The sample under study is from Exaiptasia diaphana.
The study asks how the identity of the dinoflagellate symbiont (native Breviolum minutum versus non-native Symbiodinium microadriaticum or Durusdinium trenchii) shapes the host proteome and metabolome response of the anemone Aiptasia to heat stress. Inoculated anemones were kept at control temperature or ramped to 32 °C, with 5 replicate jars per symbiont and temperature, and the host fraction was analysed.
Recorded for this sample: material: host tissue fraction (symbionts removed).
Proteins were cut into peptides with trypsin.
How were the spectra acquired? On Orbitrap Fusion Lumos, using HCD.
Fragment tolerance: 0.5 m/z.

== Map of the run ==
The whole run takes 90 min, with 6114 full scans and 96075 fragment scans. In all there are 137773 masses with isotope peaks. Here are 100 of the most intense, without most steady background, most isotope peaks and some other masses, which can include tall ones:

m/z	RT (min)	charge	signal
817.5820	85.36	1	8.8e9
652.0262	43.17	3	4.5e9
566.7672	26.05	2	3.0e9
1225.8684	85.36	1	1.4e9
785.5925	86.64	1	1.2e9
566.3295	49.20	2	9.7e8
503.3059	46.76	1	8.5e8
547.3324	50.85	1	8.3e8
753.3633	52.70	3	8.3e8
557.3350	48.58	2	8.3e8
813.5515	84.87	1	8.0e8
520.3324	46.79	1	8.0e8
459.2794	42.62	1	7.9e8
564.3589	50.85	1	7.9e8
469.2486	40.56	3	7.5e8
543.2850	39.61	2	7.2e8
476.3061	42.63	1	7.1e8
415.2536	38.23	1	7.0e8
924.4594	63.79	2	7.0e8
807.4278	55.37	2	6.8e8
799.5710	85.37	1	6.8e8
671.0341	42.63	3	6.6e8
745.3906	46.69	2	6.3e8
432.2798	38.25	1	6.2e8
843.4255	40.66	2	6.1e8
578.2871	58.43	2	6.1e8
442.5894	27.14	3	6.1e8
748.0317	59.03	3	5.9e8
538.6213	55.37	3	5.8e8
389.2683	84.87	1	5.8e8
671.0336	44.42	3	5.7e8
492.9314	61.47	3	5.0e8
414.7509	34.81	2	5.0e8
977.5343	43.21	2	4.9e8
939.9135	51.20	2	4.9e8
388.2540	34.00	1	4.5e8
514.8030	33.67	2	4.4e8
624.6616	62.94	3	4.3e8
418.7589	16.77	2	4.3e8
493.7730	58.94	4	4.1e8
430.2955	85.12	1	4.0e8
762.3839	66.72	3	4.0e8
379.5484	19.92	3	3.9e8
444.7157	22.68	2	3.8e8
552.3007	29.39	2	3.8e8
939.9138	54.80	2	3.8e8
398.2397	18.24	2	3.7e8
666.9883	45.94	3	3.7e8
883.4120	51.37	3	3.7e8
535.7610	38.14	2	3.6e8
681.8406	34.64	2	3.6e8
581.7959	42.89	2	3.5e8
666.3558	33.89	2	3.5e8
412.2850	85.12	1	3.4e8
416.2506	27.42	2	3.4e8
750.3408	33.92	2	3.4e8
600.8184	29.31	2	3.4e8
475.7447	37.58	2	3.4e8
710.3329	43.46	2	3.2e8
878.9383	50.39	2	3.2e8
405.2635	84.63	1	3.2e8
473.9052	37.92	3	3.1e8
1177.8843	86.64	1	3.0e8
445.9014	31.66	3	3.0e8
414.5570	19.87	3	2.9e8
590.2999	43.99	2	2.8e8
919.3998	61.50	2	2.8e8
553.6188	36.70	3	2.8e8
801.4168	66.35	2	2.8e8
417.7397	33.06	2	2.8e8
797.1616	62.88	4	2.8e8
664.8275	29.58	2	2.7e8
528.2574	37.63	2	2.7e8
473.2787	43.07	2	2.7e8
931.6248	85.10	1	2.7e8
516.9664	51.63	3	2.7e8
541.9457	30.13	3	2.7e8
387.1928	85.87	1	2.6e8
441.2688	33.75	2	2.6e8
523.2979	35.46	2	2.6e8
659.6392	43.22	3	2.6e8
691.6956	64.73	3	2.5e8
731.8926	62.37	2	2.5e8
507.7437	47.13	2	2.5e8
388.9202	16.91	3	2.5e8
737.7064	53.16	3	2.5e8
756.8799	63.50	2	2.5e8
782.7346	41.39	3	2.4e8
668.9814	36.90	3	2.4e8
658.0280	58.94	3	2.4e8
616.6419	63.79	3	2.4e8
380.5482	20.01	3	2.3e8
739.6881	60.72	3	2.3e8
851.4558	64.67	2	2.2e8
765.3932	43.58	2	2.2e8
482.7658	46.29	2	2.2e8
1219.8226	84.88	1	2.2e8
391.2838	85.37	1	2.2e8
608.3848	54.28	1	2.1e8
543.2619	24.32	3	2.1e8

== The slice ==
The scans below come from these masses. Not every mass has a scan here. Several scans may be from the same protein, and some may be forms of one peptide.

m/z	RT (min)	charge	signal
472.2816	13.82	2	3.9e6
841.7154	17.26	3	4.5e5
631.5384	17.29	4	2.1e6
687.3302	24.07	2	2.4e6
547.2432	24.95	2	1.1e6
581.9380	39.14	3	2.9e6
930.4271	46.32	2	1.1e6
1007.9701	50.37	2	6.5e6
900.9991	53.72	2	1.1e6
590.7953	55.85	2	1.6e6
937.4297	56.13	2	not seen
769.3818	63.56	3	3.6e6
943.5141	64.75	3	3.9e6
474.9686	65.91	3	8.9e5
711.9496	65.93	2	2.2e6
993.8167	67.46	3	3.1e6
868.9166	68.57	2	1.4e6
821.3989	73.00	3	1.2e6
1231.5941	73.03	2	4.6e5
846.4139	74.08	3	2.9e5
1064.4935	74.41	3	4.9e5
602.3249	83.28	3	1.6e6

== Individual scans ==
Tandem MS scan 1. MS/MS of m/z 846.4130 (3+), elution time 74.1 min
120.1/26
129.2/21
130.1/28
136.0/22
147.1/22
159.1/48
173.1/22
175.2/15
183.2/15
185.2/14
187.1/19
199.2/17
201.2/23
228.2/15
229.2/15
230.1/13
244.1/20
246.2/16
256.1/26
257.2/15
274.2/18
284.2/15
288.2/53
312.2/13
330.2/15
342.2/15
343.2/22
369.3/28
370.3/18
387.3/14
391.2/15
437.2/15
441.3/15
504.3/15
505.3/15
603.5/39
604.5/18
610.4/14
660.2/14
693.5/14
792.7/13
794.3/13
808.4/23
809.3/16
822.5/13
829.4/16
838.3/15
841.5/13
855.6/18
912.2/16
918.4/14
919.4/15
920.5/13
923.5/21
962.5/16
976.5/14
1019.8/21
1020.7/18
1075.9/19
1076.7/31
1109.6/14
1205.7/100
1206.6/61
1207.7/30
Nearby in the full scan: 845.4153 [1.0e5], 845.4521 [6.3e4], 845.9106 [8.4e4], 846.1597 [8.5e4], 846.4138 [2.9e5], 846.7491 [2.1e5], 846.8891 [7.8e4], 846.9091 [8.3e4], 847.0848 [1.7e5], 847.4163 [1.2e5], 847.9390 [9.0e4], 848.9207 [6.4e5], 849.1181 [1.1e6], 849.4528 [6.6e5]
Top hit: WSLLDSLMSE(+57.02)IPGKDNYAGDLR (confidence 15%); alternatively WSLLDSLM(+57.02)SEIPGKDNYAGDLR (confidence 15%); alternatively WSLLD(+57.02)SLMSEIPGKDNYAGDLR (confidence 5%)
Localization is not certain.
From: Uncharacterized protein (A0A913X4I0), if the peptide is right
Peak labels, taking the likeliest candidate: immonium Y 136.0; immonium W 159.1; y1 175.2; a2 246.2; b2-H2O 256.1; b2 274.2; y2 288.2; b3-H2O 369.3; b3 387.3; y11++ 603.5; y12++ 660.2; y7 808.4; y16++ 918.4; y8 923.5; y18++ 1019.8; y11 1205.7; y11 isotope 1206.6

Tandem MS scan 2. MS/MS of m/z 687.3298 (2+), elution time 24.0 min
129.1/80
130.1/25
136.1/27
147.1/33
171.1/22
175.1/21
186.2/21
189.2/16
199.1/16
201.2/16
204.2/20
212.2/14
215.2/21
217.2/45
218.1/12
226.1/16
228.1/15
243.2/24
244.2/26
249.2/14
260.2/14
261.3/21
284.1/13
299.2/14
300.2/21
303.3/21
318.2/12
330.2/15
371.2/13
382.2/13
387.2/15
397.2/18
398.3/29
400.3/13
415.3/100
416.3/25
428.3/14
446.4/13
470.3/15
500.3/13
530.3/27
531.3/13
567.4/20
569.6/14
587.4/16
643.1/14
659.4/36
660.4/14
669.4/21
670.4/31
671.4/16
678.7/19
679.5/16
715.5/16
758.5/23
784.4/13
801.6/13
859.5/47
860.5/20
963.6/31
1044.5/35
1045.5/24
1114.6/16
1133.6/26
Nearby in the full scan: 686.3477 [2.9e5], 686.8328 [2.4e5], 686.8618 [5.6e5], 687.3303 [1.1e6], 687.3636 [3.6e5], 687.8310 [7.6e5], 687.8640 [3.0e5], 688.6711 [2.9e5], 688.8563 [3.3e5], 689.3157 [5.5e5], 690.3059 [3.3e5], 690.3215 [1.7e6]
Top hit: TDLGQTVEDPNGK (confidence 99%)
From: Uncharacterized protein (A0A913X4I0)
Peak labels: y1-H2O 129.1; y1 147.1; y2-H2O 186.2; a2 189.2; b2-H2O 199.1; y2 204.2; b2 217.2; y3-H2O 300.2; y3 318.2; b3 330.2; b4 387.2; y4-H2O 397.2; y4-NH3 398.3; y4 415.3; y4 isotope 416.3; y5 530.3; y6 659.4; y6 isotope 660.4; p-H2O++ 678.7; b7 715.5; y7 758.5; y8 859.5; y8 isotope 860.5; y10 1044.5; y10 isotope 1045.5

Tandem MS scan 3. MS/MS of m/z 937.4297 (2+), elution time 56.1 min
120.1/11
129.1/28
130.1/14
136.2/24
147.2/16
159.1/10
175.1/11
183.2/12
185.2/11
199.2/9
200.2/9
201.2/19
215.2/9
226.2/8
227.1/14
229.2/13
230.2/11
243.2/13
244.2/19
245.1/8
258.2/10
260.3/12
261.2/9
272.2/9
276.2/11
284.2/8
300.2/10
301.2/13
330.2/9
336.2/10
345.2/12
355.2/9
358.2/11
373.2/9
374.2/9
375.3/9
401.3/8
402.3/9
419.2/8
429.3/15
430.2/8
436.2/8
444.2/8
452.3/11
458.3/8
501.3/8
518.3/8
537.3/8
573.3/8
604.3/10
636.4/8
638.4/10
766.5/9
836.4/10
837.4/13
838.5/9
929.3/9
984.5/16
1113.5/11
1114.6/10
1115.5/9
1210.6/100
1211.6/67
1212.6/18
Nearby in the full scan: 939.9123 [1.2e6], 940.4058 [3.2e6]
Top hit: VTQDGYPEFAQWNYR (confidence 99%)
From: Uncharacterized protein (A0A913X4I0)
Peak labels: immonium F 120.1; immonium Y 136.2; immonium W 159.1; y1 175.1; b2-H2O 183.2; b2 201.2; a3 301.2; b4 444.2; y3 452.3; b5 501.3; a6 636.4; y4 638.4; y5 766.5; y6 837.4; y7 984.5; y8 1113.5; y9 1210.6; y9 isotope 1211.6

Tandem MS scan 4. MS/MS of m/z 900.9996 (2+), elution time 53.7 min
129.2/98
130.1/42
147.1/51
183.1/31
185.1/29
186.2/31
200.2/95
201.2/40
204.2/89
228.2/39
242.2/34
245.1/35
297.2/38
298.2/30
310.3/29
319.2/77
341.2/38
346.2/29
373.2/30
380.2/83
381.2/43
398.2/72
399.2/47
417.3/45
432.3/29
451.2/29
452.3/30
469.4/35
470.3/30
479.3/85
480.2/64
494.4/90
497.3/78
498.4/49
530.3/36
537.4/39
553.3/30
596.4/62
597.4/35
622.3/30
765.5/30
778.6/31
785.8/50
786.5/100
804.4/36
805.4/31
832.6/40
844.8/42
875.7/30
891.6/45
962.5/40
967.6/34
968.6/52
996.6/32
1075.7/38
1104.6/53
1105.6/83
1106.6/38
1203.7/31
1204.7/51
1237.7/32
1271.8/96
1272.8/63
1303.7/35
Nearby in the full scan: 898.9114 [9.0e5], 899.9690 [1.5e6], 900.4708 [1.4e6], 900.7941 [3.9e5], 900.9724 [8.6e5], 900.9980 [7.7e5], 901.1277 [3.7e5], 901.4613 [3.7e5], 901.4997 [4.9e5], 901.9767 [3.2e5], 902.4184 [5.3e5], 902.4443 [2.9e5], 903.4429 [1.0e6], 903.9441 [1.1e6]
Top hit: IPM(+15.99)TAPVLVQIQPSYK (confidence 99%)
From: Heme-binding protein 2-like (A0A913Y354)
Peak labels: y1-H2O 129.2; y1 147.1; a2 183.1; y2 310.3; y4 494.4; b5 530.3; y5 622.3; y15++ 844.8; y8 962.5; y9 1075.7; y11 1271.8; y11 isotope 1272.8

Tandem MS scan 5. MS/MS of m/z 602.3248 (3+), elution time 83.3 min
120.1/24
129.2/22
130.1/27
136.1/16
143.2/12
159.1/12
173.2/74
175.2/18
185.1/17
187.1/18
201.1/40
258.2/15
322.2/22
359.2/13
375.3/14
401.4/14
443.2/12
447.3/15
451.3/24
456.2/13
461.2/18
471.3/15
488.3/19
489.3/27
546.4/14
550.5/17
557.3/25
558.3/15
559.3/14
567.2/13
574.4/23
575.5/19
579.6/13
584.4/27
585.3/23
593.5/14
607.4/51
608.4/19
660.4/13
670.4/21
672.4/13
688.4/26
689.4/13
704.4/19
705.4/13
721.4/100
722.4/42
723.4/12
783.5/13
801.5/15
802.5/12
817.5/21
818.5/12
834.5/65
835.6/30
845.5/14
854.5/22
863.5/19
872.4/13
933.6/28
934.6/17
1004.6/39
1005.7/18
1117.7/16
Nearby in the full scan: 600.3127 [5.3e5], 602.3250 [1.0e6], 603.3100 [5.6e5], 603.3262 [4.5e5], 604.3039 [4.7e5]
Top hit: TVGMGEIIAVLNGVEFR (confidence 99%)
From: Uncharacterized protein (A0A913X4I0)
Peak labels: immonium F 120.1; a2 173.2; y1 175.2; b2 201.1; b3 258.2; y2 322.2; b8++ 401.4; y3 451.3; y4 or y10-H2O++ 550.5; b6-H2O 557.3; y5 607.4; y5 isotope 608.4; a7 660.4; b7-H2O 670.4; b7 688.4; b7 isotope 689.4; y6-NH3 704.4; y6 721.4; y6 isotope 722.4; b8-H2O 783.5; b8 801.5; y7-NH3 817.5; y7-NH3 isotope 818.5; y7 834.5; y7 isotope 835.6; b9-H2O 854.5; b9 872.4; y8 933.6; y8 isotope 934.6; y9 1004.6; y9 isotope 1005.7; y10 1117.7

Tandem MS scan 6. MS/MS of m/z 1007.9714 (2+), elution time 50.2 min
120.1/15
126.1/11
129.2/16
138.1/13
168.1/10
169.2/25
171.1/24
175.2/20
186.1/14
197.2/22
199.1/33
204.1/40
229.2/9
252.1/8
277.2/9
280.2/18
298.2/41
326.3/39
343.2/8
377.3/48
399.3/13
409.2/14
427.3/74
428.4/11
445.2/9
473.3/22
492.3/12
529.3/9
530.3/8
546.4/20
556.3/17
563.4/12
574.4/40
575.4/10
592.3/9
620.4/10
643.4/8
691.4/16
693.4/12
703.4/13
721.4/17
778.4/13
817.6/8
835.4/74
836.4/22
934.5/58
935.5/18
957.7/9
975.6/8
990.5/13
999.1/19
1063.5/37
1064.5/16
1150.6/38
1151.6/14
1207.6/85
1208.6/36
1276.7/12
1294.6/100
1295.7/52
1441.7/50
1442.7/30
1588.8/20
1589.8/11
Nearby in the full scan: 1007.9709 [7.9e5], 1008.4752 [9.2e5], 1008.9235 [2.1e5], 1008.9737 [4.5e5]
Top hit: TPVEFFSGSEVGSGAADTTR (confidence 99%)
From: Uncharacterized protein (A0A913X4I0)
Peak labels: immonium F 120.1; a2 171.1; y1 175.2; b2 199.1; b3-H2O 280.2; b3 298.2; y3 377.3; a4 399.3; b4-H2O 409.2; b4 427.3; b4 isotope 428.4; y4 492.3; a5 546.4; b5-H2O 556.3; y5 563.4; b5 574.4; b5 isotope 575.4; y7 691.4; a6 693.4; b6-H2O 703.4; b6 721.4; y8 778.4; y9 835.4; y9 isotope 836.4; y10 934.5; y10 isotope 935.5; y19++ 957.7; p-H2O++ 999.1; y11 1063.5; y11 isotope 1064.5; y12 1150.6; y12 isotope 1151.6; y13 1207.6; y13 isotope 1208.6; y14-H2O 1276.7; y14 1294.6; y14 isotope 1295.7; y15 1441.7; y15 isotope 1442.7; y16 1588.8; y16 isotope 1589.8

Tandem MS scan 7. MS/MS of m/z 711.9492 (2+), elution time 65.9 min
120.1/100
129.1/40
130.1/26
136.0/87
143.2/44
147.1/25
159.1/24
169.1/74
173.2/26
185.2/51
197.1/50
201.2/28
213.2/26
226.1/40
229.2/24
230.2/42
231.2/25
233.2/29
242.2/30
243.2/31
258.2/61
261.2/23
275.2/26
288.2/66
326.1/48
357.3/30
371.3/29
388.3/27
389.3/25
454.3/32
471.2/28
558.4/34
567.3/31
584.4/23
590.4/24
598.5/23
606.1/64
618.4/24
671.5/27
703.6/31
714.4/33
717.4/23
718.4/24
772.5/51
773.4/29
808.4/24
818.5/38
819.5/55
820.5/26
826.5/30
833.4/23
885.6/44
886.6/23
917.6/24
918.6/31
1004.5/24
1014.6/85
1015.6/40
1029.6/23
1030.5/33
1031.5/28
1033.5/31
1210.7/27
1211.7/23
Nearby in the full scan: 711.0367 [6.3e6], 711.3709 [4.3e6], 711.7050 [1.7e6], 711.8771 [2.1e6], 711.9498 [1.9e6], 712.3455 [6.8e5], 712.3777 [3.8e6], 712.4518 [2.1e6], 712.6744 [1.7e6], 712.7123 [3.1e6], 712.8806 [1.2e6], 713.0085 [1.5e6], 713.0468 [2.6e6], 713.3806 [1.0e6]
Top hit: IVPVEITIGLLQK (confidence 99%)
From: UMP-CMP kinase (A0A913X6S0)
Peak labels: y1-H2O 129.1; y1 147.1; a2 185.2; b2 213.2; y2 275.2; y3-NH3 371.3; y3 388.3; y5 558.4; y11++ 606.1; y6 671.5; y7 772.5; y7 isotope 773.4; y8 885.6; y8 isotope 886.6; y9 1014.6; y9 isotope 1015.6; y11 1210.7; y11 isotope 1211.7

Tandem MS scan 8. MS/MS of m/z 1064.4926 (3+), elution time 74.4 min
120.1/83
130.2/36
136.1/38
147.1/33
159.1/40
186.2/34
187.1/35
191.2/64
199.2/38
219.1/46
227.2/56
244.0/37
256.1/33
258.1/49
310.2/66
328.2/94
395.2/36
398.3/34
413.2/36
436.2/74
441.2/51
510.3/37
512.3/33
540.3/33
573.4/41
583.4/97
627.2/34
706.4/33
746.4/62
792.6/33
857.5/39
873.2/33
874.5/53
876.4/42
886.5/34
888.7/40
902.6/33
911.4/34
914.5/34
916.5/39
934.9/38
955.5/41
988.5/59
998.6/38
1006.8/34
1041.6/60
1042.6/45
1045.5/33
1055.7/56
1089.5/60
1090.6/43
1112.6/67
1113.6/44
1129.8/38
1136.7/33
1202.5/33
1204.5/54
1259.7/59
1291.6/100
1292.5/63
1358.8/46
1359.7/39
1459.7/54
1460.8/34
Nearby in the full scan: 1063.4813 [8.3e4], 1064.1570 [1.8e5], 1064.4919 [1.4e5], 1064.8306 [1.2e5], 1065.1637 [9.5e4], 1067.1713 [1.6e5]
Top hit: AFGSVEEALHAFVTPETLSDTNQYFC(+57.02)EK at M+1 (confidence 99%)
From: Ubiquitin carboxyl-terminal hydrolase 47 (A0A913XMR8)
Peak labels: immonium F 120.1; immonium Y 136.1; y1 147.1; a2 191.2; b2 219.1; y3 436.2; y4 583.4; y5 746.4; y6 874.5; b9-H2O 886.5; y7 988.5; b10 1041.6; b10 isotope 1042.6; y8 1089.5; y8 isotope 1090.6; b11 1112.6; b11 isotope 1113.6; y9 1204.5; b12 1259.7; y10 1291.6; y10 isotope 1292.5; b13 1358.8; b13 isotope 1359.7; b14 1459.7; b14 isotope 1460.8

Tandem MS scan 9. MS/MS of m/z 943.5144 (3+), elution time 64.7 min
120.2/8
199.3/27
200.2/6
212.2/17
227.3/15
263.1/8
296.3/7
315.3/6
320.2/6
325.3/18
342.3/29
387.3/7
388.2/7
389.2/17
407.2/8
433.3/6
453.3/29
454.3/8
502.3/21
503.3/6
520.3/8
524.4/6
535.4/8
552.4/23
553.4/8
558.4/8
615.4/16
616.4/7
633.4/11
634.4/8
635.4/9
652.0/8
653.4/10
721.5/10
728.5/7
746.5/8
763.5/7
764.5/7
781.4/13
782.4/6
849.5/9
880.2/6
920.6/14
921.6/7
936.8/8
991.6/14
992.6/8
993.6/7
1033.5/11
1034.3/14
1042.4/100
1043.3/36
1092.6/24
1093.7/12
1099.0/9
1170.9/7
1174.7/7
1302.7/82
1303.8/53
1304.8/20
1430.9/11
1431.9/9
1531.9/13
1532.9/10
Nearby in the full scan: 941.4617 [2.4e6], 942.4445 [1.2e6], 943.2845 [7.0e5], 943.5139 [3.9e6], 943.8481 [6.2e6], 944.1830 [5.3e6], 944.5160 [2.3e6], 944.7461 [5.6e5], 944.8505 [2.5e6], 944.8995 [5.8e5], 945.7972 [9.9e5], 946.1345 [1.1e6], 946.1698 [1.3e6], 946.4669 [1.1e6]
Top hit: ILDFGSIPNLQVTQPITAAQSYRPAK (confidence 99%)
From: Small ribosomal subunit protein eS17 (A0A913XR22)
Peak labels: immonium F 120.2; a2 199.3; b2 227.3; y3 315.3; b3-NH3 325.3; b3 342.3; y4-H2O 453.3; b6-H2O 615.4; b6 633.4; y12++ 652.0; y6 721.5; b7-H2O 728.5; b7 746.5; y7 849.5; y16++ 880.2; y8 920.6; y8 isotope 921.6; y17++ 936.8; y9 991.6; y9 isotope 992.6; y19++ 1042.4; y10 1092.6; y10 isotope 1093.7; y20++ 1099.0; y12 1302.7; y12 isotope 1303.8; y13 1430.9; y13 isotope 1431.9; y14 1531.9; y14 isotope 1532.9

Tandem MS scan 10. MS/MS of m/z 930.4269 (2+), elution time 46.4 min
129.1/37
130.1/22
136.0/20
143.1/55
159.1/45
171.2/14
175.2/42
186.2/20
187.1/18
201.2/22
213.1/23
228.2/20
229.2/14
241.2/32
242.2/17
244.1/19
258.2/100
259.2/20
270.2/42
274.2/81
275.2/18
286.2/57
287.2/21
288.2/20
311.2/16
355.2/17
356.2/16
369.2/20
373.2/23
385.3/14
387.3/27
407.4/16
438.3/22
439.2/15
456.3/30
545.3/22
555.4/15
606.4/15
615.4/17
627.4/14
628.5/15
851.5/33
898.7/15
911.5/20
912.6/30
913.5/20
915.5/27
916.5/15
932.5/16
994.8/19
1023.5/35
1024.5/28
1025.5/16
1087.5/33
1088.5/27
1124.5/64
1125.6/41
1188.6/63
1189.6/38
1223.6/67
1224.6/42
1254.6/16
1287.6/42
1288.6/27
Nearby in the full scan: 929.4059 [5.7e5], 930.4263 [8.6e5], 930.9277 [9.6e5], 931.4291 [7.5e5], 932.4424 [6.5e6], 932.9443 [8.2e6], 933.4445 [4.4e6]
Top hit: WVSTVVTGDSYM(+15.99)EDVR (confidence 99%)
From: Heme-binding protein 2-like (A0A913Y354)
Peak labels: immonium Y 136.0; y1 175.2; a2 258.2; y2 274.2; b2 286.2; b3-H2O 355.2; b3 373.2; b4-H2O 456.3; a5 545.3; b5-H2O 555.4; y7 915.5; y7 isotope 916.5; y9 1087.5; y9 isotope 1088.5; y10 1188.6; y10 isotope 1189.6; y11 1287.6; y11 isotope 1288.6

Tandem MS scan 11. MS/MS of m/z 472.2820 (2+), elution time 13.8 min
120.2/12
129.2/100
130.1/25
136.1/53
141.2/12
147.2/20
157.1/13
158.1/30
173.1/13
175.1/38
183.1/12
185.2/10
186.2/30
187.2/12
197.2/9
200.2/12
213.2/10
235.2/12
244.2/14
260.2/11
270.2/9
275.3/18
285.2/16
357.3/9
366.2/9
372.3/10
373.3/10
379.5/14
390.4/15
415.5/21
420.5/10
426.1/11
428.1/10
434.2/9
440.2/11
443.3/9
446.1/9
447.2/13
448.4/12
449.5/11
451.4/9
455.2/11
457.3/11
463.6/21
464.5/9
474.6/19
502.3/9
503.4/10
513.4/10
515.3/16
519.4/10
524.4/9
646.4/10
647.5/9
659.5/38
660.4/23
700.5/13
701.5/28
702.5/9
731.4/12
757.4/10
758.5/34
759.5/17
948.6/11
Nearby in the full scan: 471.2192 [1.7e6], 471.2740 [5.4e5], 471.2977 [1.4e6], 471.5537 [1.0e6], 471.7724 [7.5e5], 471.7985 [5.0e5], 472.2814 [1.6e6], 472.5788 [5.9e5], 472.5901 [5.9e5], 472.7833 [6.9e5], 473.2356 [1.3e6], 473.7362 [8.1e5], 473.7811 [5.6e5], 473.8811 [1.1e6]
Top hit: NAVGVLDKK (confidence 99%)
From: Uncharacterized protein (A0A913X4I0)
Peak labels: y1-H2O 129.2; y1 147.2; a2 158.1; b2 186.2; y2 275.3; b3 285.2; y3-H2O 372.3; y8++ 415.5; p-H2O++ 463.6; y4 503.4; y6 659.5; y7 758.5; y7 isotope 759.5

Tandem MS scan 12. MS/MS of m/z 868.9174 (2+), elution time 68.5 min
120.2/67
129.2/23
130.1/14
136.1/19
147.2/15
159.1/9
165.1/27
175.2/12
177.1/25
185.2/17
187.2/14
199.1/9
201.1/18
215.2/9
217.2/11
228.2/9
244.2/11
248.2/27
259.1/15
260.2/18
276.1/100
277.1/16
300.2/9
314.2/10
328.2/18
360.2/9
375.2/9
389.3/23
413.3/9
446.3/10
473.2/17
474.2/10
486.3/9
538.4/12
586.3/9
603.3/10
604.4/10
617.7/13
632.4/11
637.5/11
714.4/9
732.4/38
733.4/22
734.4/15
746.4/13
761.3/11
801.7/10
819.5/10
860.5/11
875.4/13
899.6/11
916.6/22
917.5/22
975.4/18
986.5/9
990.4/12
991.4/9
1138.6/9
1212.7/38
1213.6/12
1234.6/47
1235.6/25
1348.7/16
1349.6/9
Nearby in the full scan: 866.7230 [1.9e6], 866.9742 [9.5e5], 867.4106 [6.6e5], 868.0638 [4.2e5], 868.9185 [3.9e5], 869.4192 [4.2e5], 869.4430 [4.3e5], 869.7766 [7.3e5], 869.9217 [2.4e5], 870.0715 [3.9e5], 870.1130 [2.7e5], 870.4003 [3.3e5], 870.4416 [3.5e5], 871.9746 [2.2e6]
Top hit: FQINPFDENWADLK (confidence 99%)
From: Uncharacterized protein (A0A913X4I0)
Peak labels: y1-H2O 129.2; y1 147.2; immonium W 159.1; a2 248.2; b2-NH3 259.1; y2 260.2; b2 276.1; y3 375.2; b3 389.3; y4 446.3; b4-NH3 486.3; y5 632.4; y6 746.4; y7 875.4; y8 990.4; y10 1234.6; y10 isotope 1235.6; y11 1348.7; y11 isotope 1349.6

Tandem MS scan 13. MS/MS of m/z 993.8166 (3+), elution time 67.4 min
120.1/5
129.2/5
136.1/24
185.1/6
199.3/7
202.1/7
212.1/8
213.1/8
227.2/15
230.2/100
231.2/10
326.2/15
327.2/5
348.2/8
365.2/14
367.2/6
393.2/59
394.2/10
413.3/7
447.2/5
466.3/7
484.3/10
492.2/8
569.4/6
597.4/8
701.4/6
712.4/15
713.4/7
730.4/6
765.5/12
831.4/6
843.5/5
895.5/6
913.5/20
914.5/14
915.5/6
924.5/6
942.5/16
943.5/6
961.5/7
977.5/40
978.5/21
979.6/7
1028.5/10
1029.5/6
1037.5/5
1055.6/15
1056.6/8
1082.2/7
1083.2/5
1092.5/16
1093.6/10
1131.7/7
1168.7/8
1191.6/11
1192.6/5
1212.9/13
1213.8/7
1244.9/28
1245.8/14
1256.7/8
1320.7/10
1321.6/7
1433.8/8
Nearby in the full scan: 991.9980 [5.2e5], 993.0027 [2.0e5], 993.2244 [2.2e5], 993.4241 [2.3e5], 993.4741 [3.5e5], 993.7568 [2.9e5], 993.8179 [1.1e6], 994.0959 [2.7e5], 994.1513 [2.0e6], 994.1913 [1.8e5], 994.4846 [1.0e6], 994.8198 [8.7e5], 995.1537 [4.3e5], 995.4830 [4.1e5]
Top hit: DNYVPEVSALDTELIEVDPDTKEM(+15.99)LK (confidence 90%)
From: Small ribosomal subunit protein eS17 (A0A913XR22)
Peak labels: y1-H2O 129.2; immonium Y 136.1; a2 202.1; b2-H2O 212.1; b2 230.2; a3 365.2; b3 393.2; b3 isotope 394.2; b4 492.2; y6 765.5; y8 977.5; y8 isotope 978.5; y19++ 1082.2; y9 1092.5; y9 isotope 1093.6; y20++ 1131.7; y10 1191.6; y10 isotope 1192.6; y22++ 1244.9; y11 1320.7; y11 isotope 1321.6

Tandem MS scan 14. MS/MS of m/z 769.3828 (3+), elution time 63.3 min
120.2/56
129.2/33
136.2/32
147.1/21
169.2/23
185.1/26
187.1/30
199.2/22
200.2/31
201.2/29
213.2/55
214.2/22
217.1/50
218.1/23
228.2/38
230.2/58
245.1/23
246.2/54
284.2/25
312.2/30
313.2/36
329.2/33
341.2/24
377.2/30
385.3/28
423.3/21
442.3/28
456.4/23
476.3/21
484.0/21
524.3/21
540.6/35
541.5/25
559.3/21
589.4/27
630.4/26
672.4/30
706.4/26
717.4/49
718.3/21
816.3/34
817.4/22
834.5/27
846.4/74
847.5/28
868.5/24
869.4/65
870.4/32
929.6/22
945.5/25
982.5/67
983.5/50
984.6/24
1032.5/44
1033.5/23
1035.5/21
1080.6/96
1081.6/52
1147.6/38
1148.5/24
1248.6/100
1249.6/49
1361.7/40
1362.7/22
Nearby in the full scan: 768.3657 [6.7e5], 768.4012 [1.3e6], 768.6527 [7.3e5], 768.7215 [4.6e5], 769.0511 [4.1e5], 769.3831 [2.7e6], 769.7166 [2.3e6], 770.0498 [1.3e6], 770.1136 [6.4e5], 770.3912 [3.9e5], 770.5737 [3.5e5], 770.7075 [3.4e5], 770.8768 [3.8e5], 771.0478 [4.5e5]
Top hit: EWHATEDIPFPDVPPEVLSK (confidence 99%)
From: Uncharacterized protein (A0A913X4I0)
Peak labels: immonium F 120.2; y1-H2O 129.2; y1 147.1; b5++ 313.2; y7++ 385.3; b4 524.3; y10++ or b9++ 540.6; y6 672.4; y8 868.5; b7 869.4; b7 isotope 870.4; b8 982.5; y10 or b19++ 1080.6

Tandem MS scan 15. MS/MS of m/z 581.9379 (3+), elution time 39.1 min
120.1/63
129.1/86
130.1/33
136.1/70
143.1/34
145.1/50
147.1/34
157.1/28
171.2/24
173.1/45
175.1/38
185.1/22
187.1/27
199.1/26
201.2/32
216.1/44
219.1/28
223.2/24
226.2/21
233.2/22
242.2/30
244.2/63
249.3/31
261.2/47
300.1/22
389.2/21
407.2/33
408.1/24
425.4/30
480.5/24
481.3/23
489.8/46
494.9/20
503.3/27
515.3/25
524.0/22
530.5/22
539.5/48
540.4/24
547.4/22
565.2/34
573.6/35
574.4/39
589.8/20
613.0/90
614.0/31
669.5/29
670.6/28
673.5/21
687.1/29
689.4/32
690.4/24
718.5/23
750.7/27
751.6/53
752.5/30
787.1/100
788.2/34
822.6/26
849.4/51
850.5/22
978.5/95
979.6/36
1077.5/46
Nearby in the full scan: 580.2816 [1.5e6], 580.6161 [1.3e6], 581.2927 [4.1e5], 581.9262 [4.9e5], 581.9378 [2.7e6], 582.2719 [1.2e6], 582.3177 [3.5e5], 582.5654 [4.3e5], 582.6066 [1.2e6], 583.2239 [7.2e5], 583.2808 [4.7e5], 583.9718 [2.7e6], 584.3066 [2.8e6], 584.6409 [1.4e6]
Top hit: NEYLFVEC(+57.02)DGDKVR (confidence 99%)
From: Uncharacterized protein (A0A913X4I0)
Peak labels: immonium F 120.1; immonium Y 136.1; y1-H2O 157.1; y1 175.1; a2 216.1; b2-H2O 226.2; b2 244.2; b3-H2O 389.2; b3 407.2; y7++ 425.4; y8++ 489.8; b4-NH3 503.3; y9-H2O++ 530.5; y9++ 539.5; y5 574.4; y10++ 613.0; y11++ 669.5; y6 689.4; y12++ 750.7; y7 849.4; y7 isotope 850.5; y8 978.5; y8 isotope 979.6; y9 1077.5

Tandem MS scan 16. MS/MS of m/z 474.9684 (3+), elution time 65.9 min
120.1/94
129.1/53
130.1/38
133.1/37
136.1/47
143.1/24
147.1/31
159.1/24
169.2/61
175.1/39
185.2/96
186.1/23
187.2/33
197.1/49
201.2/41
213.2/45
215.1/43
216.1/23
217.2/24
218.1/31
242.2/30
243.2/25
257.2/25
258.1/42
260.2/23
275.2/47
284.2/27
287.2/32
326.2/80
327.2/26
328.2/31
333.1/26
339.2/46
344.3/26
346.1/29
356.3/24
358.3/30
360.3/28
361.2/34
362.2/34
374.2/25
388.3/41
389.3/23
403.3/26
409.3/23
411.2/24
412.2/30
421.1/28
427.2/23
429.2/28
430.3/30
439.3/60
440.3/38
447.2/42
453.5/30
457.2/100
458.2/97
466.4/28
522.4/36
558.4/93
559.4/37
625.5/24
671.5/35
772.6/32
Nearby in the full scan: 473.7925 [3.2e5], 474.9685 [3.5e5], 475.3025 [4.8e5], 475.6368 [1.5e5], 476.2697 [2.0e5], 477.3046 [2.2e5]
Same neutral mass as scan 7, at another charge and at about the same time. The peaks in common include scan 7's b2, y1, y2, y3, y5, y6 and y7.
Top hit: IVPVEITIGLLQK (confidence 99%)
From: UMP-CMP kinase (A0A913X6S0)
Peak labels: y1-H2O 129.1; y1 147.1; a2 185.2; b2 213.2; y2-H2O 257.2; y2 275.2; b6++ 326.2; y3 388.3; b4 409.3; y5 558.4; y5 isotope 559.4; y6 671.5; y7 772.6

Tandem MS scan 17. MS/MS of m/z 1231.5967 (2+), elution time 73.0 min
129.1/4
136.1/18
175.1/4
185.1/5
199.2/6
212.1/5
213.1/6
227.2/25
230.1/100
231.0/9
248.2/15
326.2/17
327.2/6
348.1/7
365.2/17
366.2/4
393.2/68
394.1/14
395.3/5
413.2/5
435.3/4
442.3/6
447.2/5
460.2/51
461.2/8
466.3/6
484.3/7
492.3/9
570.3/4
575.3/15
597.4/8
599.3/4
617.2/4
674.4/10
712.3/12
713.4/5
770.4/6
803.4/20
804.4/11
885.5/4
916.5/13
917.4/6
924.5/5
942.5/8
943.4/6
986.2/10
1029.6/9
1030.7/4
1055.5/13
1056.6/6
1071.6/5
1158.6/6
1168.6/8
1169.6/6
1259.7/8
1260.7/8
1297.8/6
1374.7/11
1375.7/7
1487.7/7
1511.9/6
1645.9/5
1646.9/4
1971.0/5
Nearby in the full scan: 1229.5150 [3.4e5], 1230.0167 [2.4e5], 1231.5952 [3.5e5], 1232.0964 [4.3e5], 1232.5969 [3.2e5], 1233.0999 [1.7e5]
Compared with scan 13, the neutral mass is about 517.25 Da lighter. Shared peaks include scan 13's b2, b3 and b4. Shifted by that mass: scan 13's y6 to 248.2 (y2 here), y8 to 460.2 (y4 here), y9 to 575.3 (y5 here), y10 to 674.4 (y6 here), y11 to 803.4 (y7 here).
Top hit: DNYVPEVSALDTELIEVDPDTK (confidence 99%)
From: Small ribosomal subunit protein eS17 (A0A913XR22)
Peak labels: y1-H2O 129.1; immonium Y 136.1; b2-H2O 212.1; b2-NH3 213.1; b2 230.1; y2 248.2; a3 365.2; b3 393.2; b3 isotope 394.1; y4-H2O 442.3; y4 460.2; y4 isotope 461.2; b4 492.3; y5 575.3; y6 674.4; y7 803.4; y7 isotope 804.4; y8 916.5; y8 isotope 917.4; y18++ 986.2; y9 1029.6; y9 isotope 1030.7; b10-NH3 1071.6; y10 1158.6; y11 1259.7; y12 1374.7; y12 isotope 1375.7; y13 1487.7; y15 1645.9; y15 isotope 1646.9; y18 1971.0

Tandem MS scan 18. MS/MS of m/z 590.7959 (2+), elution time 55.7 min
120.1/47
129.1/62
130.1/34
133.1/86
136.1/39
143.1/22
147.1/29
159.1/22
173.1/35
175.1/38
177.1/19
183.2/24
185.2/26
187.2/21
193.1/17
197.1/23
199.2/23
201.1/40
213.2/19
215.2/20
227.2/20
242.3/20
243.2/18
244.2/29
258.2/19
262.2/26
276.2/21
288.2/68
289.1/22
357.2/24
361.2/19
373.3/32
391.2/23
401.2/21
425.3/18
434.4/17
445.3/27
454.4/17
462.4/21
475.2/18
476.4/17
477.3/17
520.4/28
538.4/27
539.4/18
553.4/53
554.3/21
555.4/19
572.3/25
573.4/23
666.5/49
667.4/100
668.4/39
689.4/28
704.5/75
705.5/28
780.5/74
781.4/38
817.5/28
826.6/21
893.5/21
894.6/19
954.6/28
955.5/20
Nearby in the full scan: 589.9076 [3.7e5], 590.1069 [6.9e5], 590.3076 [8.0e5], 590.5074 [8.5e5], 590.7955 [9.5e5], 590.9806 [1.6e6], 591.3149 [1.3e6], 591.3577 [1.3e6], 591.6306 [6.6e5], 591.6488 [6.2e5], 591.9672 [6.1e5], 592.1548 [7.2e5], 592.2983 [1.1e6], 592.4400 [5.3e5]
Top hit: DGDLIESYIR (confidence 99%)
From: UMP-CMP kinase (A0A913X6S0)
Peak labels: immonium Y 136.1; b2 173.1; y1 175.1; b3 or y2 288.2; a4 373.3; b4 401.2; y4 538.4; y5 667.4; y5 isotope 668.4; y6 780.5; y6 isotope 781.4; y7 893.5

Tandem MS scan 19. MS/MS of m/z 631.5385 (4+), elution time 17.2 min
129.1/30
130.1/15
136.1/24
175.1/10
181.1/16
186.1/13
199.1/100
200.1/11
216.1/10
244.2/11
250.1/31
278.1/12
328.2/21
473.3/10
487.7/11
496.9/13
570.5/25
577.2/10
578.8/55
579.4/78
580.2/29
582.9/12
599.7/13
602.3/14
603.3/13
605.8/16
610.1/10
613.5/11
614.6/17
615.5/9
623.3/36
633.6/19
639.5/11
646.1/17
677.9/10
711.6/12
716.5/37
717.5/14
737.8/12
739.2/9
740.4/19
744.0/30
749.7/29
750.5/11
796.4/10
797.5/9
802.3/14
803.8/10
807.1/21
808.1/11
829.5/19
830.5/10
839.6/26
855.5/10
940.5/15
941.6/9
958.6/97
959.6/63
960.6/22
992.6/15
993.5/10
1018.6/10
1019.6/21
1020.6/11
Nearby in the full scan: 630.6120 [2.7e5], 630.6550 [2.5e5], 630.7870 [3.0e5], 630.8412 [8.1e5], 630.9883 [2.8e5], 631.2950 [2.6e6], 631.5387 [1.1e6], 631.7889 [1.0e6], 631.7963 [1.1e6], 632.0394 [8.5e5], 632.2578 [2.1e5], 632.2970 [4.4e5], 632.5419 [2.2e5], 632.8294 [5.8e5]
Top hit: NYNTDTHSGGSVNAIHDHSNNIR (confidence 99%)
From: Uncharacterized protein (A0A913X4I0)
Peak labels: immonium Y 136.1; y1 175.1; a2 250.1; b2 278.1; y8++ 496.9; y18+++ 639.5; y11++ 646.1; y19+++ 677.9; y13++ 739.2; y6 740.4; y15++ 796.4; y16++ 839.6; y7 855.5; y18++ 958.6; y8 992.6; y8 isotope 993.5

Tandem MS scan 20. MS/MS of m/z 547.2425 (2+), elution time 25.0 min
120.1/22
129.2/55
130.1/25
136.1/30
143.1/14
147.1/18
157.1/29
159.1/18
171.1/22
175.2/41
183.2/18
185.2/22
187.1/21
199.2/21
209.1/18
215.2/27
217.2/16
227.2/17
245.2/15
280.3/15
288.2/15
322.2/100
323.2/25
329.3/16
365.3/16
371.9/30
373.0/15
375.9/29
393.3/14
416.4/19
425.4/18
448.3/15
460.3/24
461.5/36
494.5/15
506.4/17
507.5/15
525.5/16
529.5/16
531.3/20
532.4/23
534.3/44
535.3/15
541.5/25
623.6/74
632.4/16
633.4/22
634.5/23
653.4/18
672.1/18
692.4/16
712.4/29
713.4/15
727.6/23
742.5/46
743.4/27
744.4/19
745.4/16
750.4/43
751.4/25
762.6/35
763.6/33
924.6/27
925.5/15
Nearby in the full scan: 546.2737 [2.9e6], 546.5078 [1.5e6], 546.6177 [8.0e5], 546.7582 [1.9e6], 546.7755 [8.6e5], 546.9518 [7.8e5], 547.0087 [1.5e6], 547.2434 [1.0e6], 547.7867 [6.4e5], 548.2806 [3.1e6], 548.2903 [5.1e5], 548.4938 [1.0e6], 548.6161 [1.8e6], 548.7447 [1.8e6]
Top hit: VDEPFESDR (confidence 80%)
From: Uncharacterized protein (A0A913X4I0), if the peptide is right
Peak labels: immonium F 120.1; y1-H2O 157.1; y1 175.2; a2 187.1; b2 215.2; y6++ 375.9; y4 506.4; y5 653.4; y6 750.4; y6 isotope 751.4

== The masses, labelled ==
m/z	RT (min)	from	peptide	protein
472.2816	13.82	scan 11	NAVGVLDKK	Uncharacterized protein (A0A913X4I0)
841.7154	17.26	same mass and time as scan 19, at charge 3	NYNTDTHSGGSVNAIHDHSNNIR	Uncharacterized protein (A0A913X4I0)
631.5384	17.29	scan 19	NYNTDTHSGGSVNAIHDHSNNIR	Uncharacterized protein (A0A913X4I0)
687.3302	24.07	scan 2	TDLGQTVEDPNGK	Uncharacterized protein (A0A913X4I0)
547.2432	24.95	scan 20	VDEPFESDR (uncertain)	Uncharacterized protein (A0A913X4I0), if the peptide is right
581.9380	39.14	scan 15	NEYLFVEC(+57.02)DGDKVR	Uncharacterized protein (A0A913X4I0)
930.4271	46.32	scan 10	WVSTVVTGDSYM(+15.99)EDVR	Heme-binding protein 2-like (A0A913Y354)
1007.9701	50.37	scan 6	TPVEFFSGSEVGSGAADTTR	Uncharacterized protein (A0A913X4I0)
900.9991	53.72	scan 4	IPM(+15.99)TAPVLVQIQPSYK	Heme-binding protein 2-like (A0A913Y354)
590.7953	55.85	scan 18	DGDLIESYIR	UMP-CMP kinase (A0A913X6S0)
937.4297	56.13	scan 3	VTQDGYPEFAQWNYR	Uncharacterized protein (A0A913X4I0)
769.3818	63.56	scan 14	EWHATEDIPFPDVPPEVLSK	Uncharacterized protein (A0A913X4I0)
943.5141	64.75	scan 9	ILDFGSIPNLQVTQPITAAQSYRPAK	Small ribosomal subunit protein eS17 (A0A913XR22)
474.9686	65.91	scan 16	IVPVEITIGLLQK	UMP-CMP kinase (A0A913X6S0)
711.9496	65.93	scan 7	IVPVEITIGLLQK	UMP-CMP kinase (A0A913X6S0)
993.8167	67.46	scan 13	DNYVPEVSALDTELIEVDPDTKEM(+15.99)LK	Small ribosomal subunit protein eS17 (A0A913XR22)
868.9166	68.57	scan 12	FQINPFDENWADLK	Uncharacterized protein (A0A913X4I0)
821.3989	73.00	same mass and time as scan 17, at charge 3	DNYVPEVSALDTELIEVDPDTK	Small ribosomal subunit protein eS17 (A0A913XR22)
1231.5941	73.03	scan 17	DNYVPEVSALDTELIEVDPDTK	Small ribosomal subunit protein eS17 (A0A913XR22)
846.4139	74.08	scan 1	WSLLDSLMSE(+57.02)IPGKDNYAGDLR (only a guess)	Uncharacterized protein (A0A913X4I0), if the peptide is right
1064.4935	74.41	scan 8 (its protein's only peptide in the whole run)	AFGSVEEALHAFVTPETLSDTNQYFC(+57.02)EK at M+1	Ubiquitin carboxyl-terminal hydrolase 47 (A0A913XMR8) (rests on one peptide)
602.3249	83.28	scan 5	TVGMGEIIAVLNGVEFR	Uncharacterized protein (A0A913X4I0)

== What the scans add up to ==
- Scans 2, 3, 5, 6, 11, 12, 14, 15 and 19: 9 peptides of Uncharacterized protein (A0A913X4I0). These scans cover residues 99-138, 155-174, 273-287, 329-342, 487-499, 522-550 and 687-700 of its 717 residues. Scans 1 and 20 may belong here too.
- Scans 4 and 10: 2 peptides of Heme-binding protein 2-like (A0A913Y354). These scans cover residues 57-72 and 92-107 of its 205 residues.
- Scans 7, 16 and 18: 2 peptides of UMP-CMP kinase (A0A913X6S0). These scans cover residues 70-79 and 83-95 of its 213 residues.
- Scans 9, 13 and 17: 3 peptides of Small ribosomal subunit protein eS17 (A0A913XR22). These scans cover residues 82-133 of its 133 residues.